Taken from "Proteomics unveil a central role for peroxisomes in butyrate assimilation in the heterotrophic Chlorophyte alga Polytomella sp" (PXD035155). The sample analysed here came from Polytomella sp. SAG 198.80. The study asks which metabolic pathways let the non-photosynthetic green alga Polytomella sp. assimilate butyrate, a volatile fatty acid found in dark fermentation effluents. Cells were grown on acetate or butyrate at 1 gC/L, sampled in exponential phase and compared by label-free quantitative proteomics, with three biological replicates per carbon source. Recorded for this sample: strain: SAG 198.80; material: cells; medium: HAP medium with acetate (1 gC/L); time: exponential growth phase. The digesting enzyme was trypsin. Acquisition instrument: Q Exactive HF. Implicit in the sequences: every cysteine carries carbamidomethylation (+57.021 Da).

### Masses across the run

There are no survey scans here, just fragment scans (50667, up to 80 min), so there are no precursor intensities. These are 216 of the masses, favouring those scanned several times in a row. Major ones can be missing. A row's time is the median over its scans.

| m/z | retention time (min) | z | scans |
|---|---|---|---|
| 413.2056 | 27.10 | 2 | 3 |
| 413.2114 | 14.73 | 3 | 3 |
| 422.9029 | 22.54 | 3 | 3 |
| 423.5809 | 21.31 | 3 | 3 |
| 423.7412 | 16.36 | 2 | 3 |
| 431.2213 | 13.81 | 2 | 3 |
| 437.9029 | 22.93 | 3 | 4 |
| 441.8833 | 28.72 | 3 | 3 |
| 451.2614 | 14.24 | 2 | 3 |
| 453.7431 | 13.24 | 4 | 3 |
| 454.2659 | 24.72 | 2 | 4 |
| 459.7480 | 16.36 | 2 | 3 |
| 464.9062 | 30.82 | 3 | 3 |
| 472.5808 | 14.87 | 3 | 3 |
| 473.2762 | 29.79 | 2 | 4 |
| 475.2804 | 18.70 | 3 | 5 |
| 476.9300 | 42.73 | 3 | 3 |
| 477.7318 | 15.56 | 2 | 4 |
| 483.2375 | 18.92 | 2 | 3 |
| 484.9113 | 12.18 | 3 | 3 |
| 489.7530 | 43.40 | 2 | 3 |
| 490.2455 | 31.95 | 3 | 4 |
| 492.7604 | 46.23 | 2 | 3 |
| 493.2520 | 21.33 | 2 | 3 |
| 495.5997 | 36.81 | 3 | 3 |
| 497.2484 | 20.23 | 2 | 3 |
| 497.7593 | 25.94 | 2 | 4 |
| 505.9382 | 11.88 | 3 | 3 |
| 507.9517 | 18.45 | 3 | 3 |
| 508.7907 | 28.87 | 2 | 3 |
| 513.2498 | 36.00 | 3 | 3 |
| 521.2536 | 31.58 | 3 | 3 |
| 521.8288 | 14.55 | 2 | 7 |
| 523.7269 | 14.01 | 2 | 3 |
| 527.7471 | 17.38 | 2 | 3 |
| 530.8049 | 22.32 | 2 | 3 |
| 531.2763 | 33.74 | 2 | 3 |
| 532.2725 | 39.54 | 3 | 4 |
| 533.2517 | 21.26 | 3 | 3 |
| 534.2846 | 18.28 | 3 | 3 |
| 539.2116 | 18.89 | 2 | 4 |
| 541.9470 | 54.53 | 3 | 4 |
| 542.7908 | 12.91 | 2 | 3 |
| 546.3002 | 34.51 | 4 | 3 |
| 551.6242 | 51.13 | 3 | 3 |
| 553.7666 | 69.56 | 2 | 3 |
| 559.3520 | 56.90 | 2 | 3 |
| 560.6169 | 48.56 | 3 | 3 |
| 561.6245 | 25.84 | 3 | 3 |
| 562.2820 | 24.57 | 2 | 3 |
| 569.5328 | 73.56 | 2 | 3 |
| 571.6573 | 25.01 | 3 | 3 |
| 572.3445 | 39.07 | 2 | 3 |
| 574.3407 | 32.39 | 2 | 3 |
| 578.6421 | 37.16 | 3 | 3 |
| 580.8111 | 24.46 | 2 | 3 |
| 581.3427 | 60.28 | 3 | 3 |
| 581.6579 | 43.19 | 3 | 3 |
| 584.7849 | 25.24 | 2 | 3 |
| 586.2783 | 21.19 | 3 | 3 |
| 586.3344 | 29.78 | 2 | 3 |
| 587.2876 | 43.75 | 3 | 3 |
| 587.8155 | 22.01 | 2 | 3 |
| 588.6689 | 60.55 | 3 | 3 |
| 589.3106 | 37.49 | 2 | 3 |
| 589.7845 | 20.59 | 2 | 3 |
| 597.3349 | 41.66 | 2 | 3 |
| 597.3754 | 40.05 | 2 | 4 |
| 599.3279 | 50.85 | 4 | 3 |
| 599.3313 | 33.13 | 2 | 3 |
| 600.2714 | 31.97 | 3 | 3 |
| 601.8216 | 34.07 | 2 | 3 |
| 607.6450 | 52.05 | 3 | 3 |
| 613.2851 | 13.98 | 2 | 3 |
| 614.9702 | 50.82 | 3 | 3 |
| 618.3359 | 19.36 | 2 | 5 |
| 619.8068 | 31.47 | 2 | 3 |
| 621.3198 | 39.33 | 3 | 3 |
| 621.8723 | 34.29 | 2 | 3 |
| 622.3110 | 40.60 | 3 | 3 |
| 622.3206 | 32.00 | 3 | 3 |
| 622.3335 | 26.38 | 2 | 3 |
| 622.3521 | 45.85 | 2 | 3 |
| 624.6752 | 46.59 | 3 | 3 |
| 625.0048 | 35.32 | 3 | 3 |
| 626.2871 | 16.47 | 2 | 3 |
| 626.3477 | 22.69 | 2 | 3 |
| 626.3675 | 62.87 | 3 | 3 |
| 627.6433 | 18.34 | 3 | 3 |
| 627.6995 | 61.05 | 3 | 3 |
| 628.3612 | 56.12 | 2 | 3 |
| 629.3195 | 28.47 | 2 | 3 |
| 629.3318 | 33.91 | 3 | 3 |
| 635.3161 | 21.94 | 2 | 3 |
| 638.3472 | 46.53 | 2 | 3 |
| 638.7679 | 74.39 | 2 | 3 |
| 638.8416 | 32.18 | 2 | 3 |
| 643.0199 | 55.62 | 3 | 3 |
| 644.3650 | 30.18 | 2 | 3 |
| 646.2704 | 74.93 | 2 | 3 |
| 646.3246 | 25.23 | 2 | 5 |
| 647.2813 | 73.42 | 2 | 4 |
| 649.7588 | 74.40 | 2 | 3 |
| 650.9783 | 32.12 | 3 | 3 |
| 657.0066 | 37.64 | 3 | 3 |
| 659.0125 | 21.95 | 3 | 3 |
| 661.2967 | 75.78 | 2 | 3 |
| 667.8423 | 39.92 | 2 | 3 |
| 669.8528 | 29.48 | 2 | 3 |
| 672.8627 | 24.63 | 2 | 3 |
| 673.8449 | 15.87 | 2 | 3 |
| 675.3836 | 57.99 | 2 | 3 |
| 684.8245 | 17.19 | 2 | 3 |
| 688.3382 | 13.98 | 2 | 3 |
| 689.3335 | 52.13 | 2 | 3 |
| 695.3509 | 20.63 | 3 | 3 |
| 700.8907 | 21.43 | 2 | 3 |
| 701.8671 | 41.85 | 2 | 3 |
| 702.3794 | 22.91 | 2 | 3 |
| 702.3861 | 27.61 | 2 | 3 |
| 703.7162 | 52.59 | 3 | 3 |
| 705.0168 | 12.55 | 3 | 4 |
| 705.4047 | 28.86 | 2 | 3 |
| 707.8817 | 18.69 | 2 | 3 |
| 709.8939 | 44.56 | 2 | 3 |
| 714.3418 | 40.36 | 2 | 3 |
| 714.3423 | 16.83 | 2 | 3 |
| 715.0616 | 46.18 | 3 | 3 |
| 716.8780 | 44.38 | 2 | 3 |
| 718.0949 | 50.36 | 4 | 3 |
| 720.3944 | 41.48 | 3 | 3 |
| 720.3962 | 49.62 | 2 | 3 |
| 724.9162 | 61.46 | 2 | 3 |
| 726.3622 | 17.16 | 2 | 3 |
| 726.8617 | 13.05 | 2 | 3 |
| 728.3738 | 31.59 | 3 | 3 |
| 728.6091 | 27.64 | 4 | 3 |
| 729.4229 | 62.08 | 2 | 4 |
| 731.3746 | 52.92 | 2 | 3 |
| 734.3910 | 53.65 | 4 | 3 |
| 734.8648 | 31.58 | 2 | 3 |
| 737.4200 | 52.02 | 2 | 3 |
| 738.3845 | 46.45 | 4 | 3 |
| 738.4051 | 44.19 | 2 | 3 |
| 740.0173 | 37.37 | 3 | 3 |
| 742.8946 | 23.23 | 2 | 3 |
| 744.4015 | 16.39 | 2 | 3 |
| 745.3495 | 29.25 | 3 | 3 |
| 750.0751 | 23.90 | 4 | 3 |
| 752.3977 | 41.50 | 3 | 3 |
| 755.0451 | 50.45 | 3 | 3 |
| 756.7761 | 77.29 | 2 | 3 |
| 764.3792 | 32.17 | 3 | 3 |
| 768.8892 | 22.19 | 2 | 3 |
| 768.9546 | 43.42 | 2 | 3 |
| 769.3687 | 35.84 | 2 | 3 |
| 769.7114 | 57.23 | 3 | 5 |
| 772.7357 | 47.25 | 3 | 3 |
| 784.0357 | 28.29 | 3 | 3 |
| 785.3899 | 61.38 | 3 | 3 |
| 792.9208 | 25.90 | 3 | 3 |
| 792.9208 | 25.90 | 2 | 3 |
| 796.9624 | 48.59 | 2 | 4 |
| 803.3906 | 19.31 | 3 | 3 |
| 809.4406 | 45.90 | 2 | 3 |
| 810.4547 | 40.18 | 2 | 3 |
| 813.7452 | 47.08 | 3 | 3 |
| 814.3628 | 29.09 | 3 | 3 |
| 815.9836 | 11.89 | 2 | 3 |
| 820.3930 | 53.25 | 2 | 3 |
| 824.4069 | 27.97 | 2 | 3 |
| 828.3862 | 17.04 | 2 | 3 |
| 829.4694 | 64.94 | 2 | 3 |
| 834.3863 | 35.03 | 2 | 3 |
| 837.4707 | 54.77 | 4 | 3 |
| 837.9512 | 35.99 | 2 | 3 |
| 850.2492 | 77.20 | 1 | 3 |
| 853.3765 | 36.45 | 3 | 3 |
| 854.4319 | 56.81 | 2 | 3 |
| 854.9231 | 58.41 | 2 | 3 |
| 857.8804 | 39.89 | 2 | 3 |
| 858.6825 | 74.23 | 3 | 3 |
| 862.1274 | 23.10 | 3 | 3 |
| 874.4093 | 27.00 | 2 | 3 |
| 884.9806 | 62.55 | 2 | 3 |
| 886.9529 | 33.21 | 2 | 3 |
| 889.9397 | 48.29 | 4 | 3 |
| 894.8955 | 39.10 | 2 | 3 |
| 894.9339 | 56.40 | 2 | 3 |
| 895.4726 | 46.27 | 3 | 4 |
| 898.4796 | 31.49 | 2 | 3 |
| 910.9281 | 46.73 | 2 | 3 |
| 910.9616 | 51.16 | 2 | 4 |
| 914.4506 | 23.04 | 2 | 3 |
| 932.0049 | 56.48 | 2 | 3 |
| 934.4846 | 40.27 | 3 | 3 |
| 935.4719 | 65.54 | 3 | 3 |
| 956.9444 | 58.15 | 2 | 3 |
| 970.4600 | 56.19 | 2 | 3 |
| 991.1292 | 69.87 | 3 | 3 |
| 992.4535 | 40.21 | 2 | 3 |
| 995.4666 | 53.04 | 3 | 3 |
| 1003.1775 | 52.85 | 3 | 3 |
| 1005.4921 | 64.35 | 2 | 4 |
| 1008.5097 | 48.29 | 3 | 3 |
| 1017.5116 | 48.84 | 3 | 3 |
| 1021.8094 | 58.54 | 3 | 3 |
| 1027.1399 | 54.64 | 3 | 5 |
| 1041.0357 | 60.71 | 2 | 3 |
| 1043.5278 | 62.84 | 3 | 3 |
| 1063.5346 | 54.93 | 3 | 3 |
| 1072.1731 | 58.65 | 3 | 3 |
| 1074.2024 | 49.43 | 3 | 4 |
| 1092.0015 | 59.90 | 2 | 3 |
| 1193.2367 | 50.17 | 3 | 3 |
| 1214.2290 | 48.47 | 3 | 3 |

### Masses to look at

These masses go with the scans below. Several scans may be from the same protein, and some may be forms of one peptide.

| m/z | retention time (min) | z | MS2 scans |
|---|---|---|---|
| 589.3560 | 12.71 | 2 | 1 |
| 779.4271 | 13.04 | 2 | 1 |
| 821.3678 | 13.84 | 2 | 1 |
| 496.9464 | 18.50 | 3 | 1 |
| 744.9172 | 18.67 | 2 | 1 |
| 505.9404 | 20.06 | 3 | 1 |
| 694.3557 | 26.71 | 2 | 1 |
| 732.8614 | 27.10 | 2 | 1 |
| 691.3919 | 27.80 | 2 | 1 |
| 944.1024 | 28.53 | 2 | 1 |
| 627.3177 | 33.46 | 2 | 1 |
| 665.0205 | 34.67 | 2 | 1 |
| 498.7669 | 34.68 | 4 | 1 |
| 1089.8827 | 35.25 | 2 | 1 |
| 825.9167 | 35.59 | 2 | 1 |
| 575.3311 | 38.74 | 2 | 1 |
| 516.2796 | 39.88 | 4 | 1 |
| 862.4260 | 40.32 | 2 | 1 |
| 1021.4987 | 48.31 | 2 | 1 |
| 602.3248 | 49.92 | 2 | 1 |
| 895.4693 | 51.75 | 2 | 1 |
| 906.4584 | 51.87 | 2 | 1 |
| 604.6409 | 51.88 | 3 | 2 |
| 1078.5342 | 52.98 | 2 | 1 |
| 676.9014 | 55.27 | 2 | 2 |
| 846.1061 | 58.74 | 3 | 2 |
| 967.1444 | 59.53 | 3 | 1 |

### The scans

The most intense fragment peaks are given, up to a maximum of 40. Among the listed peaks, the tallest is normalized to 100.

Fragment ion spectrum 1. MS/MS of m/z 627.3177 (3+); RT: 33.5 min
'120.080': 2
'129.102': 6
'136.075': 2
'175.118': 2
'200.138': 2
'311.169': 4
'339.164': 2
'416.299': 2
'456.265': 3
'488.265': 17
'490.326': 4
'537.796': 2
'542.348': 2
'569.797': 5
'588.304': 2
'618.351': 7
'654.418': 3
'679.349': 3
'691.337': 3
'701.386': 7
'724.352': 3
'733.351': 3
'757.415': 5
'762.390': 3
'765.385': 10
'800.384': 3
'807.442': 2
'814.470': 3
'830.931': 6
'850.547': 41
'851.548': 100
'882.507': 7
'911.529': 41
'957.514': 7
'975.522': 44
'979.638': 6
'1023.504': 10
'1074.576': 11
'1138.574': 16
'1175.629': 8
Interpretation: EGGLGNLTYPLM[+15.9949]SDLKR
Reliability: 90%
Source protein: thioredoxin-dependent peroxiredoxin (PPAR00522_LOCUS1529, A0A7S0UQA0, Polytomella parva)
Marked peaks: [(136.075, "imm Y"), (175.118, "y1"), (200.138, "y3-NH3++"), (339.164, "b4-H2O"), (416.299, "y3"), (456.265, "y8-CH4SO++"), (488.265, "y8++"), (537.796, "y9-CH4SO++"), (569.797, "y9++"), (618.351, "y5"), (701.386, "y6-CH4SO"), (724.352, "b8-H2O"), (762.390, "y13++"), (765.385, "y6"), (814.470, "y7-CH4SO"), (911.529, "y8-CH4SO"), (957.514, "y8-H2O"), (975.522, "y8"), (1138.574, "y9"), (1175.629, "y10-CH4SO")]

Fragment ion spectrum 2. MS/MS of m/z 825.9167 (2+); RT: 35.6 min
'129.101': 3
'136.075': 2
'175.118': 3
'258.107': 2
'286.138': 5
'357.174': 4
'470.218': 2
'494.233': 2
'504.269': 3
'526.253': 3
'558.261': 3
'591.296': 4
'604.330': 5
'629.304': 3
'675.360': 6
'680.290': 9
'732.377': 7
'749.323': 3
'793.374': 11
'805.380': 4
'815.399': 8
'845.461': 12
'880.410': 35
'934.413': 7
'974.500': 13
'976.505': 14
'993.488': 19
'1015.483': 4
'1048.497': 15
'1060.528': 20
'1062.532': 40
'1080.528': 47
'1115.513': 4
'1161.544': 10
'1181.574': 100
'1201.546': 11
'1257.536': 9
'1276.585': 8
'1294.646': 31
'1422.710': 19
Interpretation: VEGAITSISLGEMTSR
Reliability: 99%
Source protein: Cilia- and flagella-associated protein 52 (PPAR00522_LOCUS21087, A0A7S0VJE7, Polytomella parva)
Marked peaks: [(175.118, "y1"), (258.107, "internal EGA"), (286.138, "b3"), (357.174, "b4"), (494.233, "y4"), (591.296, "y11++"), (680.290, "y6"), (793.374, "y7"), (880.410, "y8"), (993.488, "y9"), (1062.532, "y10-H2O"), (1080.528, "y10"), (1181.574, "y11"), (1294.646, "y12"), (1422.710, "y14")]

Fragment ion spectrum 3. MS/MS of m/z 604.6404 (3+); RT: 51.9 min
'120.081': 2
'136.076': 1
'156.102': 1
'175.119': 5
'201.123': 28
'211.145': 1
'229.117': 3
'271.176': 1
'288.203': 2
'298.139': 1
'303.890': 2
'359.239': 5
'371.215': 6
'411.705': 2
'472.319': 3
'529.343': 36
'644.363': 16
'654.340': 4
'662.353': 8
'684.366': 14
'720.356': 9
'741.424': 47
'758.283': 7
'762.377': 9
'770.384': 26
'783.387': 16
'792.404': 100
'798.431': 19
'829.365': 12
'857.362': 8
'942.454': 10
Interpretation: DISESFGVLTPDGIALR, carrying a sodium ion in place of a proton (+21.982 Da) at an undetermined site
Reliability: 90%
Source protein: thioredoxin-dependent peroxiredoxin (PPAR00522_LOCUS1529, A0A7S0UQA0, Polytomella parva)
Marked peaks: [(120.081, "imm F"), (175.119, "y1"), (201.123, "a2"), (229.117, "b2"), (271.176, "y2-NH3"), (288.203, "y2"), (298.139, "b3-H2O"), (359.239, "y3"), (371.215, "y7++"), (472.319, "y4"), (529.343, "y5"), (644.363, "y6"), (741.424, "y7"), (792.404, "y15++"), (829.365, "a8"), (857.362, "b8")]

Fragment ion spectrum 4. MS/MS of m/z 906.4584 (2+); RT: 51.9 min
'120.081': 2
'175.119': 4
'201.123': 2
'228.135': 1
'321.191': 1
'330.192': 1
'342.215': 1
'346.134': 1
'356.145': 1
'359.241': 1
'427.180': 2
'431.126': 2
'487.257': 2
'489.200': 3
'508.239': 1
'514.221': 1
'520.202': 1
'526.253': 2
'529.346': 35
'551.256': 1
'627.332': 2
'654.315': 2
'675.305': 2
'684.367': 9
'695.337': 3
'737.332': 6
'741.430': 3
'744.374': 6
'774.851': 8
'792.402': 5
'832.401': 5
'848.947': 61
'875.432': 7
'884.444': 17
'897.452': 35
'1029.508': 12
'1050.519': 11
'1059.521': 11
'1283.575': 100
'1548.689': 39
The same neutral mass and time as scan 3, whose y3, y5, y7 and y15++ are here too. So it is probably the same peptide, though this scan can't settle it alone.
Interpretation: no confident match

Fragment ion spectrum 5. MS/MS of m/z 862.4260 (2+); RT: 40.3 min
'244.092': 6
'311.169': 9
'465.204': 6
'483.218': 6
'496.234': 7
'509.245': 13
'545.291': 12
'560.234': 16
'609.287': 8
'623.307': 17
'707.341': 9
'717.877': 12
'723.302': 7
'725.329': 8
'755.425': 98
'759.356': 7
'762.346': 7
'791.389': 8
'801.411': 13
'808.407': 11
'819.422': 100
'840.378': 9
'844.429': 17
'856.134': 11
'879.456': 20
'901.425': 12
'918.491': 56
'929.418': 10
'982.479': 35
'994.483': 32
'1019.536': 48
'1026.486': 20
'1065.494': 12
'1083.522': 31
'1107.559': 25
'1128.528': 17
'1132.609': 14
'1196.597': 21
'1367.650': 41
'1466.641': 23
Compared with scan 1, this peptide measures about 156.09 Da lighter. Shifted by that mass: scan 1's y6 to 609.287 (y5 here), y8 to 819.422 (y7 here), y9 to 982.479 (y8 here).
Interpretation: EGGLGNLTYPLM[+15.9949]SDLK
Reliability: 90%
Source protein: thioredoxin-dependent peroxiredoxin (PPAR00522_LOCUS1529, A0A7S0UQA0, Polytomella parva)
Marked peaks: [(244.092, "b3"), (545.291, "y5-CH4SO"), (560.234, "internal PLM[+15.9949]SD"), (609.287, "y5"), (623.307, "b7-H2O"), (725.329, "b8-NH3"), (755.425, "y7-CH4SO"), (801.411, "y7-H2O"), (819.422, "y7"), (918.491, "y8-CH4SO"), (982.479, "y8"), (1019.536, "y9-CH4SO"), (1083.522, "y9"), (1132.609, "y10-CH4SO"), (1196.597, "y10"), (1367.650, "y12")]

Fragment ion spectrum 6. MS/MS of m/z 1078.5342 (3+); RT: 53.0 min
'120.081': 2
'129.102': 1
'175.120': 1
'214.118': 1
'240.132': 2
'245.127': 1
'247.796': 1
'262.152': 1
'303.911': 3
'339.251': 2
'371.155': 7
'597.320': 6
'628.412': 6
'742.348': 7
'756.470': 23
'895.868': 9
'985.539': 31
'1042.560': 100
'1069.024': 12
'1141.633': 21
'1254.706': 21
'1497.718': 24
Interpretation: VNFNQGVTAICECPTGDILVGGGDGALQVLR via the M+3 peak
Reliability: 65%
Lower-ranked matches: VNFN[+0.9840]QGVTAICECPTGDILVGGGDGALQVLR via the M+2 peak (confidence 20%)
Source protein: Cilia- and flagella-associated protein 52 (PPAR00522_LOCUS21087, A0A7S0VJE7, Polytomella parva)
Marked peaks, assuming the first: [(120.081, "imm F"), (175.120, "y1"), (214.118, "b2"), (371.155, "internal PTGD"), (597.320, "internal PTGDIL"), (628.412, "y5"), (742.348, "b7-NH3"), (756.470, "y7"), (985.539, "y10"), (1042.560, "y11"), (1141.633, "y12"), (1254.706, "y13")]

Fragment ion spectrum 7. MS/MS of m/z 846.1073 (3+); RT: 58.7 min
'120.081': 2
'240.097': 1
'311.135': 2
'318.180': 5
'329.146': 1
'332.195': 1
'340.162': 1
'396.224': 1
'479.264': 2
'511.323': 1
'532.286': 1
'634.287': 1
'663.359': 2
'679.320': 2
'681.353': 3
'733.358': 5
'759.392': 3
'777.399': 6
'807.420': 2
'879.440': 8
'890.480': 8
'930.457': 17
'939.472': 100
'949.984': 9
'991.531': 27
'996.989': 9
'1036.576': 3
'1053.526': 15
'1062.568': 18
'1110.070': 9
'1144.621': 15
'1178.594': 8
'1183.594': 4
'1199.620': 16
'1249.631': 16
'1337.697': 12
Interpretation: GLFIIDPQGFVQHATINNLGFGR plus a sodium ion in place of a proton (+21.982 Da), site not determined
Reliability: 90%
Source protein: thioredoxin-dependent peroxiredoxin (PPAR00522_LOCUS1529, A0A7S0UQA0, Polytomella parva)
Marked peaks: [(120.081, "imm F"), (318.180, "b3"), (532.286, "y5-NH3"), (663.359, "y6"), (681.353, "b6"), (777.399, "y7"), (807.420, "y15-NH3++"), (890.480, "y8"), (991.531, "y9"), (996.989, "y18++"), (1053.526, "y19++"), (1062.568, "y10"), (1110.070, "y20++"), (1183.594, "y21++"), (1199.620, "y11"), (1337.697, "b12")]

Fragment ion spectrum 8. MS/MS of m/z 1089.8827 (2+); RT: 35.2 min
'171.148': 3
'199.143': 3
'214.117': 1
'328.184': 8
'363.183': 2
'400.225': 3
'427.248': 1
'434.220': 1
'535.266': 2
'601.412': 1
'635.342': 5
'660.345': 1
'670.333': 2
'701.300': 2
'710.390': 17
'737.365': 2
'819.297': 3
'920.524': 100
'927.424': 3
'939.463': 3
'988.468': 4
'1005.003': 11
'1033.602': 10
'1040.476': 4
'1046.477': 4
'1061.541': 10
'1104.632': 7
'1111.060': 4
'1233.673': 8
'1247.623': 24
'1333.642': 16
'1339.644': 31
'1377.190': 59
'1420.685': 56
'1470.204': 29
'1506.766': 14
Interpretation: no peptide assigned

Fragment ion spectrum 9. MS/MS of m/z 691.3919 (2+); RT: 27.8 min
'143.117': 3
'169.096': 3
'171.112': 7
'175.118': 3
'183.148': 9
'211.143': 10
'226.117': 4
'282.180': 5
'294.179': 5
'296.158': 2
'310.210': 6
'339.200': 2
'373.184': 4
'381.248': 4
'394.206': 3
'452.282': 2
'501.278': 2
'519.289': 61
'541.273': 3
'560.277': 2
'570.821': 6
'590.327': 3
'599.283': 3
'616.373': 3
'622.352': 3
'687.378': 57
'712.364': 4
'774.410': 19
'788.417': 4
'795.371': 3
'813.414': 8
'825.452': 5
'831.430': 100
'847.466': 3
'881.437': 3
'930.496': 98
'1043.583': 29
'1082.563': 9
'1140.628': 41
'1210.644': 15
Interpretation: AVAPLVGSPAPQFK
Reliability: 99%
Source protein: thioredoxin-dependent peroxiredoxin (PPAR00522_LOCUS1529, A0A7S0UQA0, Polytomella parva)
Marked peaks: [(143.117, "a2"), (169.096, "internal AP"), (171.112, "b2"), (183.148, "internal PL-CO"), (211.143, "internal PL"), (226.117, "internal PQ"), (282.180, "internal APL"), (294.179, "y2"), (310.210, "internal PLV"), (339.200, "b4"), (373.184, "internal PQF"), (381.248, "internal VAPL"), (394.206, "internal PAPQ"), (452.282, "b5"), (501.278, "y4-H2O"), (519.289, "y4"), (541.273, "internal PAPQF"), (570.821, "y11++"), (590.327, "y5"), (687.378, "y6"), (774.410, "y7"), (813.414, "y8-H2O"), (831.430, "y8"), (930.496, "y9"), (1043.583, "y10"), (1140.628, "y11")]

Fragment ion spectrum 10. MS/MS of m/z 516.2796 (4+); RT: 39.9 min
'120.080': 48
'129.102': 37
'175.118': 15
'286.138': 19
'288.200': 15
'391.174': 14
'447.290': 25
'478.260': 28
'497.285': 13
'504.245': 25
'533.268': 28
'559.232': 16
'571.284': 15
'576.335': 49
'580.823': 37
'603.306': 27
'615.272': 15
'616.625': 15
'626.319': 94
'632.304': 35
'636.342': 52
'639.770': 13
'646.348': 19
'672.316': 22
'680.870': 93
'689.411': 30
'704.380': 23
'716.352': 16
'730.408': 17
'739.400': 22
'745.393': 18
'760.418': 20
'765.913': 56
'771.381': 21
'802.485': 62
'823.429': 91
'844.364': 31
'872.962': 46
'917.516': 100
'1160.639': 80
Interpretation: FGLVDAVAEDKDLLETAKK
Reliability: 99%
Source protein: 3-hydroxyacyl-CoA dehydrogenase (PPAR00522_LOCUS4198, A0A7S0UTE4, Polytomella parva)
Marked peaks: [(120.080, "imm F"), (129.102, "y1-H2O"), (286.138, "internal VDA"), (447.290, "y4"), (576.335, "y5"), (580.823, "y10++"), (603.306, "b6"), (636.342, "y11-H2O++"), (680.870, "y12++"), (689.411, "y6"), (730.408, "y13++"), (765.913, "y14++"), (802.485, "y7"), (823.429, "y15++"), (872.962, "y16++"), (917.516, "y8"), (1160.639, "y10")]

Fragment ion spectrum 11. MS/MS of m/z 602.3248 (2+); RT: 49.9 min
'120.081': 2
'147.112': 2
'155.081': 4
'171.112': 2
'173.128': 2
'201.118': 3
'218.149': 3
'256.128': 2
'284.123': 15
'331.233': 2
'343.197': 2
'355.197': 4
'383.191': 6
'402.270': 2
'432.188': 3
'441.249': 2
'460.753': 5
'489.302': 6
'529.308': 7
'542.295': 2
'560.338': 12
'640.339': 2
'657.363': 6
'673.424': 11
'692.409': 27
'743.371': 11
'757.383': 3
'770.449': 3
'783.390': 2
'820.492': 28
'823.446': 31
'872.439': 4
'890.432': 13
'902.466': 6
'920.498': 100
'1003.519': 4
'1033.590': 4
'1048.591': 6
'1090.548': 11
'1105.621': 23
Interpretation: ISLFSNTFFK
Reliability: 90%
Source protein: Cilia- and flagella-associated protein 52 (PPAR00522_LOCUS21087, A0A7S0VJE7, Polytomella parva)
Marked peaks: [(120.081, "imm F"), (147.112, "y1"), (173.128, "a2"), (441.249, "y3"), (542.295, "y4"), (743.371, "y6"), (872.439, "y7-H2O"), (890.432, "y7"), (1003.519, "y8"), (1090.548, "y9")]

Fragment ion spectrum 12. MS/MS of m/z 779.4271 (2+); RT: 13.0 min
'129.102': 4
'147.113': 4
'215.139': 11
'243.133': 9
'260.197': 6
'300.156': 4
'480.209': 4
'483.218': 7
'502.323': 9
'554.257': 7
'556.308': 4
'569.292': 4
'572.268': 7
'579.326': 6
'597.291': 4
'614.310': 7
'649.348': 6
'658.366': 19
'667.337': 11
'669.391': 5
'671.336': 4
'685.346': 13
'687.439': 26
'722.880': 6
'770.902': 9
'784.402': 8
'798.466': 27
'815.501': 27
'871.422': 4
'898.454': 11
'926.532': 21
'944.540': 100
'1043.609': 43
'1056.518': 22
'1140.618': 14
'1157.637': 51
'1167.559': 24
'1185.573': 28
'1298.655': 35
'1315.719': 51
Interpretation: TLQEPSSSNP[+15.9949]KILK
Reliability: 35%
Lower-ranked matches: TMGPVKKALEDAGLK (confidence 5%)
Source protein: Cilia- and flagella-associated protein 52 (PPAR00522_LOCUS21087, A0A7S0VJE7, Polytomella parva), if the peptide is right
Marked peaks, assuming the first: [(129.102, "y1-H2O"), (147.113, "y1"), (215.139, "b2"), (260.197, "y2"), (569.292, "b5"), (798.466, "y7-NH3"), (815.501, "y7"), (1167.559, "b11-H2O"), (1185.573, "b11"), (1298.655, "b12")]

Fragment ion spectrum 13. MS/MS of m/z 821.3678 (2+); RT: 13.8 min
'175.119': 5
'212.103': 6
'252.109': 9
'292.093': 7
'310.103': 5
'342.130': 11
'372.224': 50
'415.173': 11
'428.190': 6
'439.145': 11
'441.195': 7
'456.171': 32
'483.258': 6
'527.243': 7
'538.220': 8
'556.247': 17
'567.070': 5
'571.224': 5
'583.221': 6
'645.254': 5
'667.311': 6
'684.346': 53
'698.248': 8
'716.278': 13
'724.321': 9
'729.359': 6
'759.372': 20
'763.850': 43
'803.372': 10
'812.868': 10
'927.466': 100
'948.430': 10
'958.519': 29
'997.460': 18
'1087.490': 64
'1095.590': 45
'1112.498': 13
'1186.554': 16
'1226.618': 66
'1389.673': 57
Interpretation: NPDEVCPAGW[+15.9949]QPGAK
Reliability: 40%
Source protein: thioredoxin-dependent peroxiredoxin (PPAR00522_LOCUS1529, A0A7S0UQA0, Polytomella parva), if the peptide is right
Marked peaks: [(212.103, "b2"), (310.103, "b3-NH3"), (342.130, "internal PDE"), (372.224, "y4"), (428.190, "internal W[+15.9949]QP"), (439.145, "b4-NH3"), (441.195, "internal PDEV"), (456.171, "b4"), (483.258, "y5-NH3"), (538.220, "b5-NH3"), (556.247, "internal PAGW[+15.9949]Q"), (698.248, "b6-NH3"), (759.372, "y7"), (812.868, "precursor-NH3++"), (927.466, "y9"), (1087.490, "y10"), (1186.554, "y11")]

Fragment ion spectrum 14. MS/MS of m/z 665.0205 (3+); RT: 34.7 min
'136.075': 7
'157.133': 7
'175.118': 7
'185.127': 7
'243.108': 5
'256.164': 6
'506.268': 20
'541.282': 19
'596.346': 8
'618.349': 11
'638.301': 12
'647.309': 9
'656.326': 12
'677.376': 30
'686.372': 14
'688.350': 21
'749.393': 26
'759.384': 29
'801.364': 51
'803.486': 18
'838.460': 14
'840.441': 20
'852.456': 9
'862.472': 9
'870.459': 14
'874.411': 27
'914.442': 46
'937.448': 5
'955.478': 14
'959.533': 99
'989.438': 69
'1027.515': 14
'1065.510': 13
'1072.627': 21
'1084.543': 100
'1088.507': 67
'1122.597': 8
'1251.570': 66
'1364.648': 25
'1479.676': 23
Interpretation: KEGGLGNLTYPLMSDLKR via the M+1 peak
Reliability: 90%
Source protein: thioredoxin-dependent peroxiredoxin (PPAR00522_LOCUS1529, A0A7S0UQA0, Polytomella parva)
Marked peaks: [(136.075, "imm Y"), (175.118, "y1"), (618.349, "y5"), (656.326, "b7"), (749.393, "y6"), (852.456, "b9-H2O"), (862.472, "y7"), (870.459, "b9"), (959.533, "y8"), (1122.597, "y9")]

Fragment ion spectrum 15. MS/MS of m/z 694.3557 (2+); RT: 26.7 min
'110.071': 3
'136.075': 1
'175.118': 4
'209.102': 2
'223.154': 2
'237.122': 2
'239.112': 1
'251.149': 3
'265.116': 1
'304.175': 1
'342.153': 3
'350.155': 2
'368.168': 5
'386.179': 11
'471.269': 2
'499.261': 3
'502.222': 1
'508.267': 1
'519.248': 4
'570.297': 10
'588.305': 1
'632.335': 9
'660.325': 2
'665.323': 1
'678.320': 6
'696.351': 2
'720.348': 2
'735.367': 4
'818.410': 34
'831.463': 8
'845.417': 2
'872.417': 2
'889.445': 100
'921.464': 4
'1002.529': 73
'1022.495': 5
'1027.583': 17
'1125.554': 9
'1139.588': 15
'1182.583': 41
Interpretation: FTHLAWIQTDR
Reliability: 99%
Source protein: thioredoxin-dependent peroxiredoxin (PPAR00522_LOCUS1529, A0A7S0UQA0, Polytomella parva)
Marked peaks: [(110.071, "imm H"), (175.118, "y1"), (223.154, "internal HL-CO"), (239.112, "internal TH"), (251.149, "internal HL"), (368.168, "b3-H2O"), (386.179, "b3"), (471.269, "a4"), (499.261, "b4"), (502.222, "y4-NH3"), (519.248, "y4"), (570.297, "b5"), (632.335, "y5"), (818.410, "y6"), (872.417, "y7-NH3"), (889.445, "y7"), (1002.529, "y8"), (1139.588, "y9")]

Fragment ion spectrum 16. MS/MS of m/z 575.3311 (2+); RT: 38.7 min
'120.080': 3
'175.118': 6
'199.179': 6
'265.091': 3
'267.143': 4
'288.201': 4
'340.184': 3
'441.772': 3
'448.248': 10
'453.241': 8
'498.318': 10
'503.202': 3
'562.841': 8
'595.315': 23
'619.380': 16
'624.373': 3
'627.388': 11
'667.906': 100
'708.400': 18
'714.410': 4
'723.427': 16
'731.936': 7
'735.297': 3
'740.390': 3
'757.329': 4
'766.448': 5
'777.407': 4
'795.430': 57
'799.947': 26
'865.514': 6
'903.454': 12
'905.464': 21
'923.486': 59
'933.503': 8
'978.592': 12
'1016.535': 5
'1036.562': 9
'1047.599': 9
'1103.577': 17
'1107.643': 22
Interpretation: LLQSLFSVSR
Reliability: 99%
Source protein: 3-hydroxyacyl-CoA dehydrogenase (PPAR00522_LOCUS4198, A0A7S0UTE4, Polytomella parva)
Marked peaks: [(120.080, "imm F"), (175.118, "y1"), (199.179, "a2"), (448.248, "y4"), (453.241, "y8-H2O++"), (595.315, "y5"), (708.400, "y6"), (795.430, "y7"), (923.486, "y8"), (1036.562, "y9")]

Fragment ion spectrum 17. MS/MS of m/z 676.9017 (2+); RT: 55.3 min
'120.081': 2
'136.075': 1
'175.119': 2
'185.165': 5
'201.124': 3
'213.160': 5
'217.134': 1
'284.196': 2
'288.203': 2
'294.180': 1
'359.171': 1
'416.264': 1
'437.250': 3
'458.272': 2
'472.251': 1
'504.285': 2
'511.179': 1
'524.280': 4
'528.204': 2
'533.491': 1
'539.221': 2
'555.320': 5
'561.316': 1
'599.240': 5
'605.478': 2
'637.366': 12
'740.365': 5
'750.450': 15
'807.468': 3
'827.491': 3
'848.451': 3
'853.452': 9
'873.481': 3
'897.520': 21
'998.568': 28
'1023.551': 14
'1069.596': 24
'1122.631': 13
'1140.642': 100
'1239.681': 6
Interpretation: IVAATFILSYVR
Reliability: 99%
Source protein: Mitochondrial carrier protein (PPAR00522_LOCUS22733, A0A7S0YRZ3, Polytomella parva)
Marked peaks: [(120.081, "imm F"), (136.075, "imm Y"), (175.119, "y1"), (185.165, "a2"), (201.124, "internal LS"), (213.160, "b2"), (284.196, "b3"), (437.250, "y3"), (524.280, "y4"), (637.366, "y5"), (750.450, "y6"), (897.520, "y7"), (998.568, "y8"), (1069.596, "y9"), (1122.631, "y10-H2O"), (1140.642, "y10")]

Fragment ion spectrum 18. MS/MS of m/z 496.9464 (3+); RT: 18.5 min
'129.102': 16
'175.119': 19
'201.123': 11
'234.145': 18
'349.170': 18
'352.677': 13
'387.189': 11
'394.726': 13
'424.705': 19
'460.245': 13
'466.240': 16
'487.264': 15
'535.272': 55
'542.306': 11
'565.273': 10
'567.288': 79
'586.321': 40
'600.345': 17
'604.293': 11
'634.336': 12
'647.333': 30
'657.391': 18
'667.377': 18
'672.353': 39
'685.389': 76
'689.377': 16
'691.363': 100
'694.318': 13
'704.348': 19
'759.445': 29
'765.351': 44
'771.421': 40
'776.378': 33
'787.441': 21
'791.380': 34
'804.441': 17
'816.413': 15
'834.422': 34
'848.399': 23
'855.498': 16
Interpretation: KLNTEVIGVSVDSK
Reliability: 99%
Source protein: thioredoxin-dependent peroxiredoxin (PPAR00522_LOCUS1529, A0A7S0UQA0, Polytomella parva)
Marked peaks: [(129.102, "y1-H2O"), (234.145, "y2"), (349.170, "y3"), (535.272, "y5"), (586.321, "b5"), (634.336, "y6"), (657.391, "a6"), (667.377, "b6-H2O"), (672.353, "y13-NH3++"), (685.389, "b6"), (691.363, "y7"), (804.441, "y8"), (855.498, "b8")]

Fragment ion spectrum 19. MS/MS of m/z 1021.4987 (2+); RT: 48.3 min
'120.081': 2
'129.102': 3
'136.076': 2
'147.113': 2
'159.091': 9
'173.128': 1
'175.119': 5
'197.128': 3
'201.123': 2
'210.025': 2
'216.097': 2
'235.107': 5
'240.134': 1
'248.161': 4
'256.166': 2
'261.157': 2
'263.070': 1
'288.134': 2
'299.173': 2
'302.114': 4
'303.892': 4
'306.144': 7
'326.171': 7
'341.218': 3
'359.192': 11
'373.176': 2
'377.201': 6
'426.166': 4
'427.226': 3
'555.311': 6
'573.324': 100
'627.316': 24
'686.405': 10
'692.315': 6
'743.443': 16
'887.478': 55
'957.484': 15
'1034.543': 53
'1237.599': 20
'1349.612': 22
Interpretation: VDWTGSTNFFGSGLPVETK
Reliability: 90%
Source protein: Alpha-1,6-glucosidases pullulanase-type C-terminal domain-containing protein (PPAR00522_LOCUS4081, A0A7S0UVW4, Polytomella parva)
Marked peaks: [(120.081, "imm F"), (129.102, "y1-H2O"), (147.113, "y1"), (159.091, "imm W"), (197.128, "internal PV"), (216.097, "internal TN"), (248.161, "y2"), (288.134, "internal WT"), (302.114, "internal DW"), (326.171, "internal PVE"), (359.192, "y3-H2O"), (377.201, "y3"), (555.311, "y5-H2O"), (573.324, "y5"), (686.405, "y6"), (887.478, "y9"), (1034.543, "y10")]

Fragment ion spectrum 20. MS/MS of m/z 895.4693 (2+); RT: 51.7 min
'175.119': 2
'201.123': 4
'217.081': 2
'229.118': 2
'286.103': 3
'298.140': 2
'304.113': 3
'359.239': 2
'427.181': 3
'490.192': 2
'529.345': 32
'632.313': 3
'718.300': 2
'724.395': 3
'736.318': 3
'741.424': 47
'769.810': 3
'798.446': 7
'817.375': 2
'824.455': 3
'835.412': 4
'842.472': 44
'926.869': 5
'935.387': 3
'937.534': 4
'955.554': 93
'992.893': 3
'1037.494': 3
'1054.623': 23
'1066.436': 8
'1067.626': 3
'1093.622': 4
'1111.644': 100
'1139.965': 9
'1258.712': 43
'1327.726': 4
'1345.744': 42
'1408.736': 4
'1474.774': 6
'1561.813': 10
Compared with scan 3, this peptide measures about 21.98 Da lighter. Shared peaks include scan 3's b2, y1, y3, y5 and y7.
Interpretation: DISESFGVLTPDGIALR
Reliability: 99%
Source protein: thioredoxin-dependent peroxiredoxin (PPAR00522_LOCUS1529, A0A7S0UQA0, Polytomella parva)
Marked peaks: [(175.119, "y1"), (201.123, "a2"), (217.081, "internal SE"), (229.118, "b2"), (286.103, "internal SES-H2O"), (298.140, "b3-H2O"), (304.113, "internal SES"), (359.239, "y3"), (427.181, "b4-H2O"), (529.345, "y5"), (718.300, "b7-H2O"), (724.395, "y7-NH3"), (736.318, "b7"), (741.424, "y7"), (817.375, "b8-H2O"), (824.455, "y8-H2O"), (842.472, "y8"), (955.554, "y9"), (1054.623, "y10"), (1111.644, "y11"), (1258.712, "y12"), (1327.726, "y13-H2O"), (1345.744, "y13"), (1474.774, "y14"), (1561.813, "y15")]

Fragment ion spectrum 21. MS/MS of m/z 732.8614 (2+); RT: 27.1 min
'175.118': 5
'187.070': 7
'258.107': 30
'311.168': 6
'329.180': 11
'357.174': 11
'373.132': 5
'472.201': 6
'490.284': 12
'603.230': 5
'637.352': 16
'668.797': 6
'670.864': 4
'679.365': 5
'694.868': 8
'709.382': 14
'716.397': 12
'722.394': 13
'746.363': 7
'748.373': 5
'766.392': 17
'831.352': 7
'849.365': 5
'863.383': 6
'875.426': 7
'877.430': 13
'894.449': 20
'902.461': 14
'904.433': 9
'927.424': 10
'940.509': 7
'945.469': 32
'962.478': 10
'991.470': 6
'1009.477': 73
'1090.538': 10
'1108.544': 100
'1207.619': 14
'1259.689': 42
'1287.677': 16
Interpretation: ADAVVDQEFTEIK
Reliability: 99%
Source protein: thioredoxin-dependent peroxiredoxin (PPAR00522_LOCUS1529, A0A7S0UQA0, Polytomella parva)
Marked peaks: [(187.070, "b2"), (258.107, "b3"), (329.180, "a4"), (357.174, "b4"), (373.132, "internal DQE"), (472.201, "internal VDQE"), (490.284, "y4"), (637.352, "y5"), (766.392, "y6"), (877.430, "y7-NH3"), (894.449, "y7"), (991.470, "y8-H2O"), (1009.477, "y8"), (1090.538, "y9-H2O"), (1108.544, "y9"), (1207.619, "y10")]

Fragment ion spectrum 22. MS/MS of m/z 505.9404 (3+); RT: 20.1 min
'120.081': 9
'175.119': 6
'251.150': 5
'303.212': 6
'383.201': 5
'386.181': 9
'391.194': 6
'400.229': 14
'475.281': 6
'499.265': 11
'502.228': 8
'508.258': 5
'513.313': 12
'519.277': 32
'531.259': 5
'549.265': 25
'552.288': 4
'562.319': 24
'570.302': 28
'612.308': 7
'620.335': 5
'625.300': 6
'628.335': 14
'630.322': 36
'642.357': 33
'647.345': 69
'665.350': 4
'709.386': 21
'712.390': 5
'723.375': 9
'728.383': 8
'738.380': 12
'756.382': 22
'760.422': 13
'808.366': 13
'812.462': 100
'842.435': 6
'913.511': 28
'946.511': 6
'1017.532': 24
Relative to scan 15, the neutral mass is about 128.10 Da heavier. The peaks in common include that scan's b3, b4 and b5. Moved by the same mass: scan 15's y1 to 303.212 (y2 here), y4 to 647.345 (y5 here), y5 to 760.422 (y6 here), y6 to 946.511 (y7 here).
Interpretation: FTHLAWIQTDRK
Reliability: 99%
Source protein: thioredoxin-dependent peroxiredoxin (PPAR00522_LOCUS1529, A0A7S0UQA0, Polytomella parva)
Marked peaks: [(120.081, "imm F"), (303.212, "y2"), (386.181, "b3"), (400.229, "y3-H2O"), (499.265, "b4"), (552.288, "b5-H2O"), (570.302, "b5"), (630.322, "y5-NH3"), (647.345, "y5"), (728.383, "a6"), (756.382, "b6"), (760.422, "y6"), (946.511, "y7")]
Apparently also in the isolation window: VTGLELPQR/2 at m/z 506.79, with y1 175.119, y4 513.313, y5 642.357, y7 812.462, y8 913.511

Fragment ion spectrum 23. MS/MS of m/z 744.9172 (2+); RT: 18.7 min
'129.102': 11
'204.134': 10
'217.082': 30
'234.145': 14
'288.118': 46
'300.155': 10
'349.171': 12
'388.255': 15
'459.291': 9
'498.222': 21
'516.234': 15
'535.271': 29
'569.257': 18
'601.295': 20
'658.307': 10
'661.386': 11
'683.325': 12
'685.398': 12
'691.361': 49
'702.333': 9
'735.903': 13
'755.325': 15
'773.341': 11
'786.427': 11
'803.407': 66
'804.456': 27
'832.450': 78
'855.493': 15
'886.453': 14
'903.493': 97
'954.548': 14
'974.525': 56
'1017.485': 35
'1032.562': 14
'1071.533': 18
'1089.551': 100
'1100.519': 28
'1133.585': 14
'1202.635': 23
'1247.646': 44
Same neutral mass as scan 18, in a different charge state and at about the same time. Shared peaks include that scan's b8, y2, y3, y5 and y7.
Interpretation: KLNTEVIGVSVDSK
Reliability: 99%
Source protein: thioredoxin-dependent peroxiredoxin (PPAR00522_LOCUS1529, A0A7S0UQA0, Polytomella parva)
Marked peaks: [(129.102, "y1-H2O"), (234.145, "y2"), (349.171, "y3"), (535.271, "y5"), (691.361, "y7"), (786.427, "y8-H2O"), (855.493, "b8"), (1032.562, "y10"), (1247.646, "y12")]

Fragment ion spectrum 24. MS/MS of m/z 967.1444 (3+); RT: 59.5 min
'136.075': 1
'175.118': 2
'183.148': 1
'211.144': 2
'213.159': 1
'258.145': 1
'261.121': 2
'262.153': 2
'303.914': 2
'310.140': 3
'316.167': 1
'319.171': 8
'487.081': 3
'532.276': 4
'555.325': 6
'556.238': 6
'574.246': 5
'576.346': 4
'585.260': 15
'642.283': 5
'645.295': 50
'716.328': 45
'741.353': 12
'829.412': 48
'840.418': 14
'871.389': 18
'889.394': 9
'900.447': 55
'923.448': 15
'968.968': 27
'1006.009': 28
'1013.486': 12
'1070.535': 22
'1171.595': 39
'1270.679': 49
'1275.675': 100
Interpretation: DGSLGGSPFAPPDFQGVVTGLALAPNDGSR
Reliability: 90%
Source protein: Alpha-1,6-glucosidases pullulanase-type C-terminal domain-containing protein (PPAR00522_LOCUS4081, A0A7S0UVW4, Polytomella parva)
Marked peaks: [(175.118, "y1"), (258.145, "internal GSL"), (262.153, "y2"), (310.140, "internal PPD"), (319.171, "y3"), (556.238, "b7-H2O"), (574.246, "b7"), (585.260, "internal PPDFQ"), (642.283, "internal PPDFQG"), (645.295, "y6"), (716.328, "y7"), (829.412, "y8"), (871.389, "b10-H2O"), (889.394, "b10"), (900.447, "y9"), (1006.009, "y20++"), (1070.535, "y11"), (1171.595, "y12"), (1270.679, "y13")]

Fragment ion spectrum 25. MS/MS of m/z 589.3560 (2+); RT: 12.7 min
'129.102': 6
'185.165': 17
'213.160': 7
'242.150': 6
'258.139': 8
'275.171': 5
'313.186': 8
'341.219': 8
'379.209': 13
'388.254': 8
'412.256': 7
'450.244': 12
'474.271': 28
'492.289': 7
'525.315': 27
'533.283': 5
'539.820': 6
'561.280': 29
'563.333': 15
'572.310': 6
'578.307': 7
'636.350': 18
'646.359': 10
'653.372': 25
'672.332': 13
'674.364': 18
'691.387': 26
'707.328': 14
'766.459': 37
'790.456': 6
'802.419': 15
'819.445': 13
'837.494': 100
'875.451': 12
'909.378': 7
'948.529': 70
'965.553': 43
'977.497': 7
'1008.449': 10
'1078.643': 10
Interpretation: VLQAIQHIQK
Reliability: 99%
Source protein: thioredoxin-dependent peroxiredoxin (PPAR00522_LOCUS1529, A0A7S0UQA0, Polytomella parva)
Marked peaks: [(129.102, "y1-H2O"), (185.165, "a2"), (213.160, "b2"), (242.150, "internal LQ"), (275.171, "y2"), (313.186, "internal LQA"), (341.219, "b3"), (379.209, "internal IQH"), (388.254, "y3"), (412.256, "b4"), (450.244, "internal AIQH"), (492.289, "internal IQHI"), (525.315, "y4"), (539.820, "y9++"), (636.350, "y5-NH3"), (653.372, "y5"), (766.459, "y6"), (790.456, "b7"), (837.494, "y7"), (948.529, "y8-NH3"), (965.553, "y8"), (1078.643, "y9")]

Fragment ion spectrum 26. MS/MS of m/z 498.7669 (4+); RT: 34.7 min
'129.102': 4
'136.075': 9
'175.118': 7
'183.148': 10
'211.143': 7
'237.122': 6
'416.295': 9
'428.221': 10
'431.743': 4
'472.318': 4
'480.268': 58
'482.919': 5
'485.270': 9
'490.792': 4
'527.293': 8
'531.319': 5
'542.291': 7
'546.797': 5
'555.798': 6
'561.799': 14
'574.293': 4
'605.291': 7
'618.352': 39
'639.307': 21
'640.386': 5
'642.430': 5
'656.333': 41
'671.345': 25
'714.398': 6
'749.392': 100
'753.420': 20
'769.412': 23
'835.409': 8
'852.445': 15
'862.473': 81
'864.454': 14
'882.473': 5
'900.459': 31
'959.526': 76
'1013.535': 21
Compared with scan 1, the neutral mass is about 112.11 Da heavier. Recurring here: that scan's y1, y3 and y5.
Interpretation: KEGGLGNLTYPLMSDLKR
Reliability: 99%
Source protein: thioredoxin-dependent peroxiredoxin (PPAR00522_LOCUS1529, A0A7S0UQA0, Polytomella parva)
Marked peaks: [(136.075, "imm Y"), (175.118, "y1"), (183.148, "internal PL-CO"), (211.143, "internal PL"), (416.295, "y3"), (431.743, "y7++"), (480.268, "y8++"), (485.270, "b5"), (531.319, "y4"), (542.291, "b6"), (561.799, "y9++"), (618.352, "y5"), (639.307, "b7-NH3"), (656.333, "b7"), (749.392, "y6"), (769.412, "b8"), (852.445, "b9-H2O"), (862.473, "y7"), (900.459, "b17-H2O++"), (959.526, "y8")]

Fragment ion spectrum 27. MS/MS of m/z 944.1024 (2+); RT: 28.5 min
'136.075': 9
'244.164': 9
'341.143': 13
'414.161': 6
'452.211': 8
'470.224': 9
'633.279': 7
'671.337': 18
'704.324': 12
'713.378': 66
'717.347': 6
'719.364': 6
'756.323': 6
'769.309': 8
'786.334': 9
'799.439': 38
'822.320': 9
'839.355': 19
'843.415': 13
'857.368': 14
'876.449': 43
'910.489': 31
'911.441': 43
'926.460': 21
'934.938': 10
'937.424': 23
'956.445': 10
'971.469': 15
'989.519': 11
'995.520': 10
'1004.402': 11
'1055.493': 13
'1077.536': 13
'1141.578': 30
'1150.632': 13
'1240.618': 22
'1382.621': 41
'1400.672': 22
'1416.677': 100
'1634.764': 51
Interpretation: unassigned

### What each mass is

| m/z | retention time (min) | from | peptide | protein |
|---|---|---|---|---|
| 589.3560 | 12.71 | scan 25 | VLQAIQHIQK | thioredoxin-dependent peroxiredoxin (A0A7S0UQA0) |
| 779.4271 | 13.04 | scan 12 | TLQEPSSSNP[+15.9949]KILK (only a guess) | Cilia- and flagella-associated protein 52 (A0A7S0VJE7), if the peptide is right |
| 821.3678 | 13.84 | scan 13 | NPDEVCPAGW[+15.9949]QPGAK (only a guess) | thioredoxin-dependent peroxiredoxin (A0A7S0UQA0), if the peptide is right |
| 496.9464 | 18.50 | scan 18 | KLNTEVIGVSVDSK | thioredoxin-dependent peroxiredoxin (A0A7S0UQA0) |
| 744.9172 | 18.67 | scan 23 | KLNTEVIGVSVDSK | thioredoxin-dependent peroxiredoxin (A0A7S0UQA0) |
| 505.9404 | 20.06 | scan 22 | FTHLAWIQTDRK | thioredoxin-dependent peroxiredoxin (A0A7S0UQA0) |
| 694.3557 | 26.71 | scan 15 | FTHLAWIQTDR | thioredoxin-dependent peroxiredoxin (A0A7S0UQA0) |
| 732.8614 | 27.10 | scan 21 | ADAVVDQEFTEIK | thioredoxin-dependent peroxiredoxin (A0A7S0UQA0) |
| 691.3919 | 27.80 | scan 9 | AVAPLVGSPAPQFK | thioredoxin-dependent peroxiredoxin (A0A7S0UQA0) |
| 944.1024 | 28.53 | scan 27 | no label | - |
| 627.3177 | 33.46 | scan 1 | EGGLGNLTYPLM[+15.9949]SDLKR | thioredoxin-dependent peroxiredoxin (A0A7S0UQA0) |
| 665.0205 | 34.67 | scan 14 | KEGGLGNLTYPLMSDLKR via the M+1 peak | thioredoxin-dependent peroxiredoxin (A0A7S0UQA0) |
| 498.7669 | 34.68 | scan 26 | KEGGLGNLTYPLMSDLKR | thioredoxin-dependent peroxiredoxin (A0A7S0UQA0) |
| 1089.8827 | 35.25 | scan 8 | no label | - |
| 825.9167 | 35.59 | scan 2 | VEGAITSISLGEMTSR | Cilia- and flagella-associated protein 52 (A0A7S0VJE7) |
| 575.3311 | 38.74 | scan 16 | LLQSLFSVSR | 3-hydroxyacyl-CoA dehydrogenase (A0A7S0UTE4) |
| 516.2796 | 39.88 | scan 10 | FGLVDAVAEDKDLLETAKK | 3-hydroxyacyl-CoA dehydrogenase (A0A7S0UTE4) |
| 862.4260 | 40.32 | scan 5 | EGGLGNLTYPLM[+15.9949]SDLK | thioredoxin-dependent peroxiredoxin (A0A7S0UQA0) |
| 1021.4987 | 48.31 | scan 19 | VDWTGSTNFFGSGLPVETK | Alpha-1,6-glucosidases pullulanase-type C-terminal domain-containing protein (A0A7S0UVW4) |
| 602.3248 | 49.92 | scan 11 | ISLFSNTFFK | Cilia- and flagella-associated protein 52 (A0A7S0VJE7) |
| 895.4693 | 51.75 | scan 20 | DISESFGVLTPDGIALR | thioredoxin-dependent peroxiredoxin (A0A7S0UQA0) |
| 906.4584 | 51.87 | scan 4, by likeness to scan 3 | DISESFGVLTPDGIALR with a sodium ion in place of a proton (+21.982 Da) (unlocalised) | thioredoxin-dependent peroxiredoxin (A0A7S0UQA0) |
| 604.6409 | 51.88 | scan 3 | DISESFGVLTPDGIALR + a sodium ion in place of a proton (+21.982 Da) (site open) | thioredoxin-dependent peroxiredoxin (A0A7S0UQA0) |
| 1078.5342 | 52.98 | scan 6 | VNFNQGVTAICECPTGDILVGGGDGALQVLR via the M+3 peak (uncertain) | Cilia- and flagella-associated protein 52 (A0A7S0VJE7) |
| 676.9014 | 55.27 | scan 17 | IVAATFILSYVR | Mitochondrial carrier protein (A0A7S0YRZ3) |
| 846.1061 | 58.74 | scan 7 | GLFIIDPQGFVQHATINNLGFGR plus a sodium ion in place of a proton (+21.982 Da), site not determined | thioredoxin-dependent peroxiredoxin (A0A7S0UQA0) |
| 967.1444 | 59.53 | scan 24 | DGSLGGSPFAPPDFQGVVTGLALAPNDGSR | Alpha-1,6-glucosidases pullulanase-type C-terminal domain-containing protein (A0A7S0UVW4) |

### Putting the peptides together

- Scans 1, 3, 5, 7, 9, 14, 15, 18, 20, 21, 22, 23, 25 and 26: 11 peptides of thioredoxin-dependent peroxiredoxin (PPAR00522_LOCUS1529, A0A7S0UQA0, Polytomella parva). These scans cover residues 49-75, 113-195 and 203-212 of its 243 residues. Scan 13 may belong here too.
- Scans 2, 6 and 11: 3 peptides of Cilia- and flagella-associated protein 52 (PPAR00522_LOCUS21087, A0A7S0VJE7, Polytomella parva). These scans cover residues 236-266, 290-305 and 505-514 of its 633 residues. Scan 12 may belong here too.
- Scans 10 and 16: 2 peptides of 3-hydroxyacyl-CoA dehydrogenase (PPAR00522_LOCUS4198, A0A7S0UTE4, Polytomella parva). These scans cover residues 31-40 and 174-192 of its 747 residues.
- Scans 19 and 24: 2 peptides of Alpha-1,6-glucosidases pullulanase-type C-terminal domain-containing protein (PPAR00522_LOCUS4081, A0A7S0UVW4, Polytomella parva). These scans cover residues 77-106 and 245-263 of its 432 residues.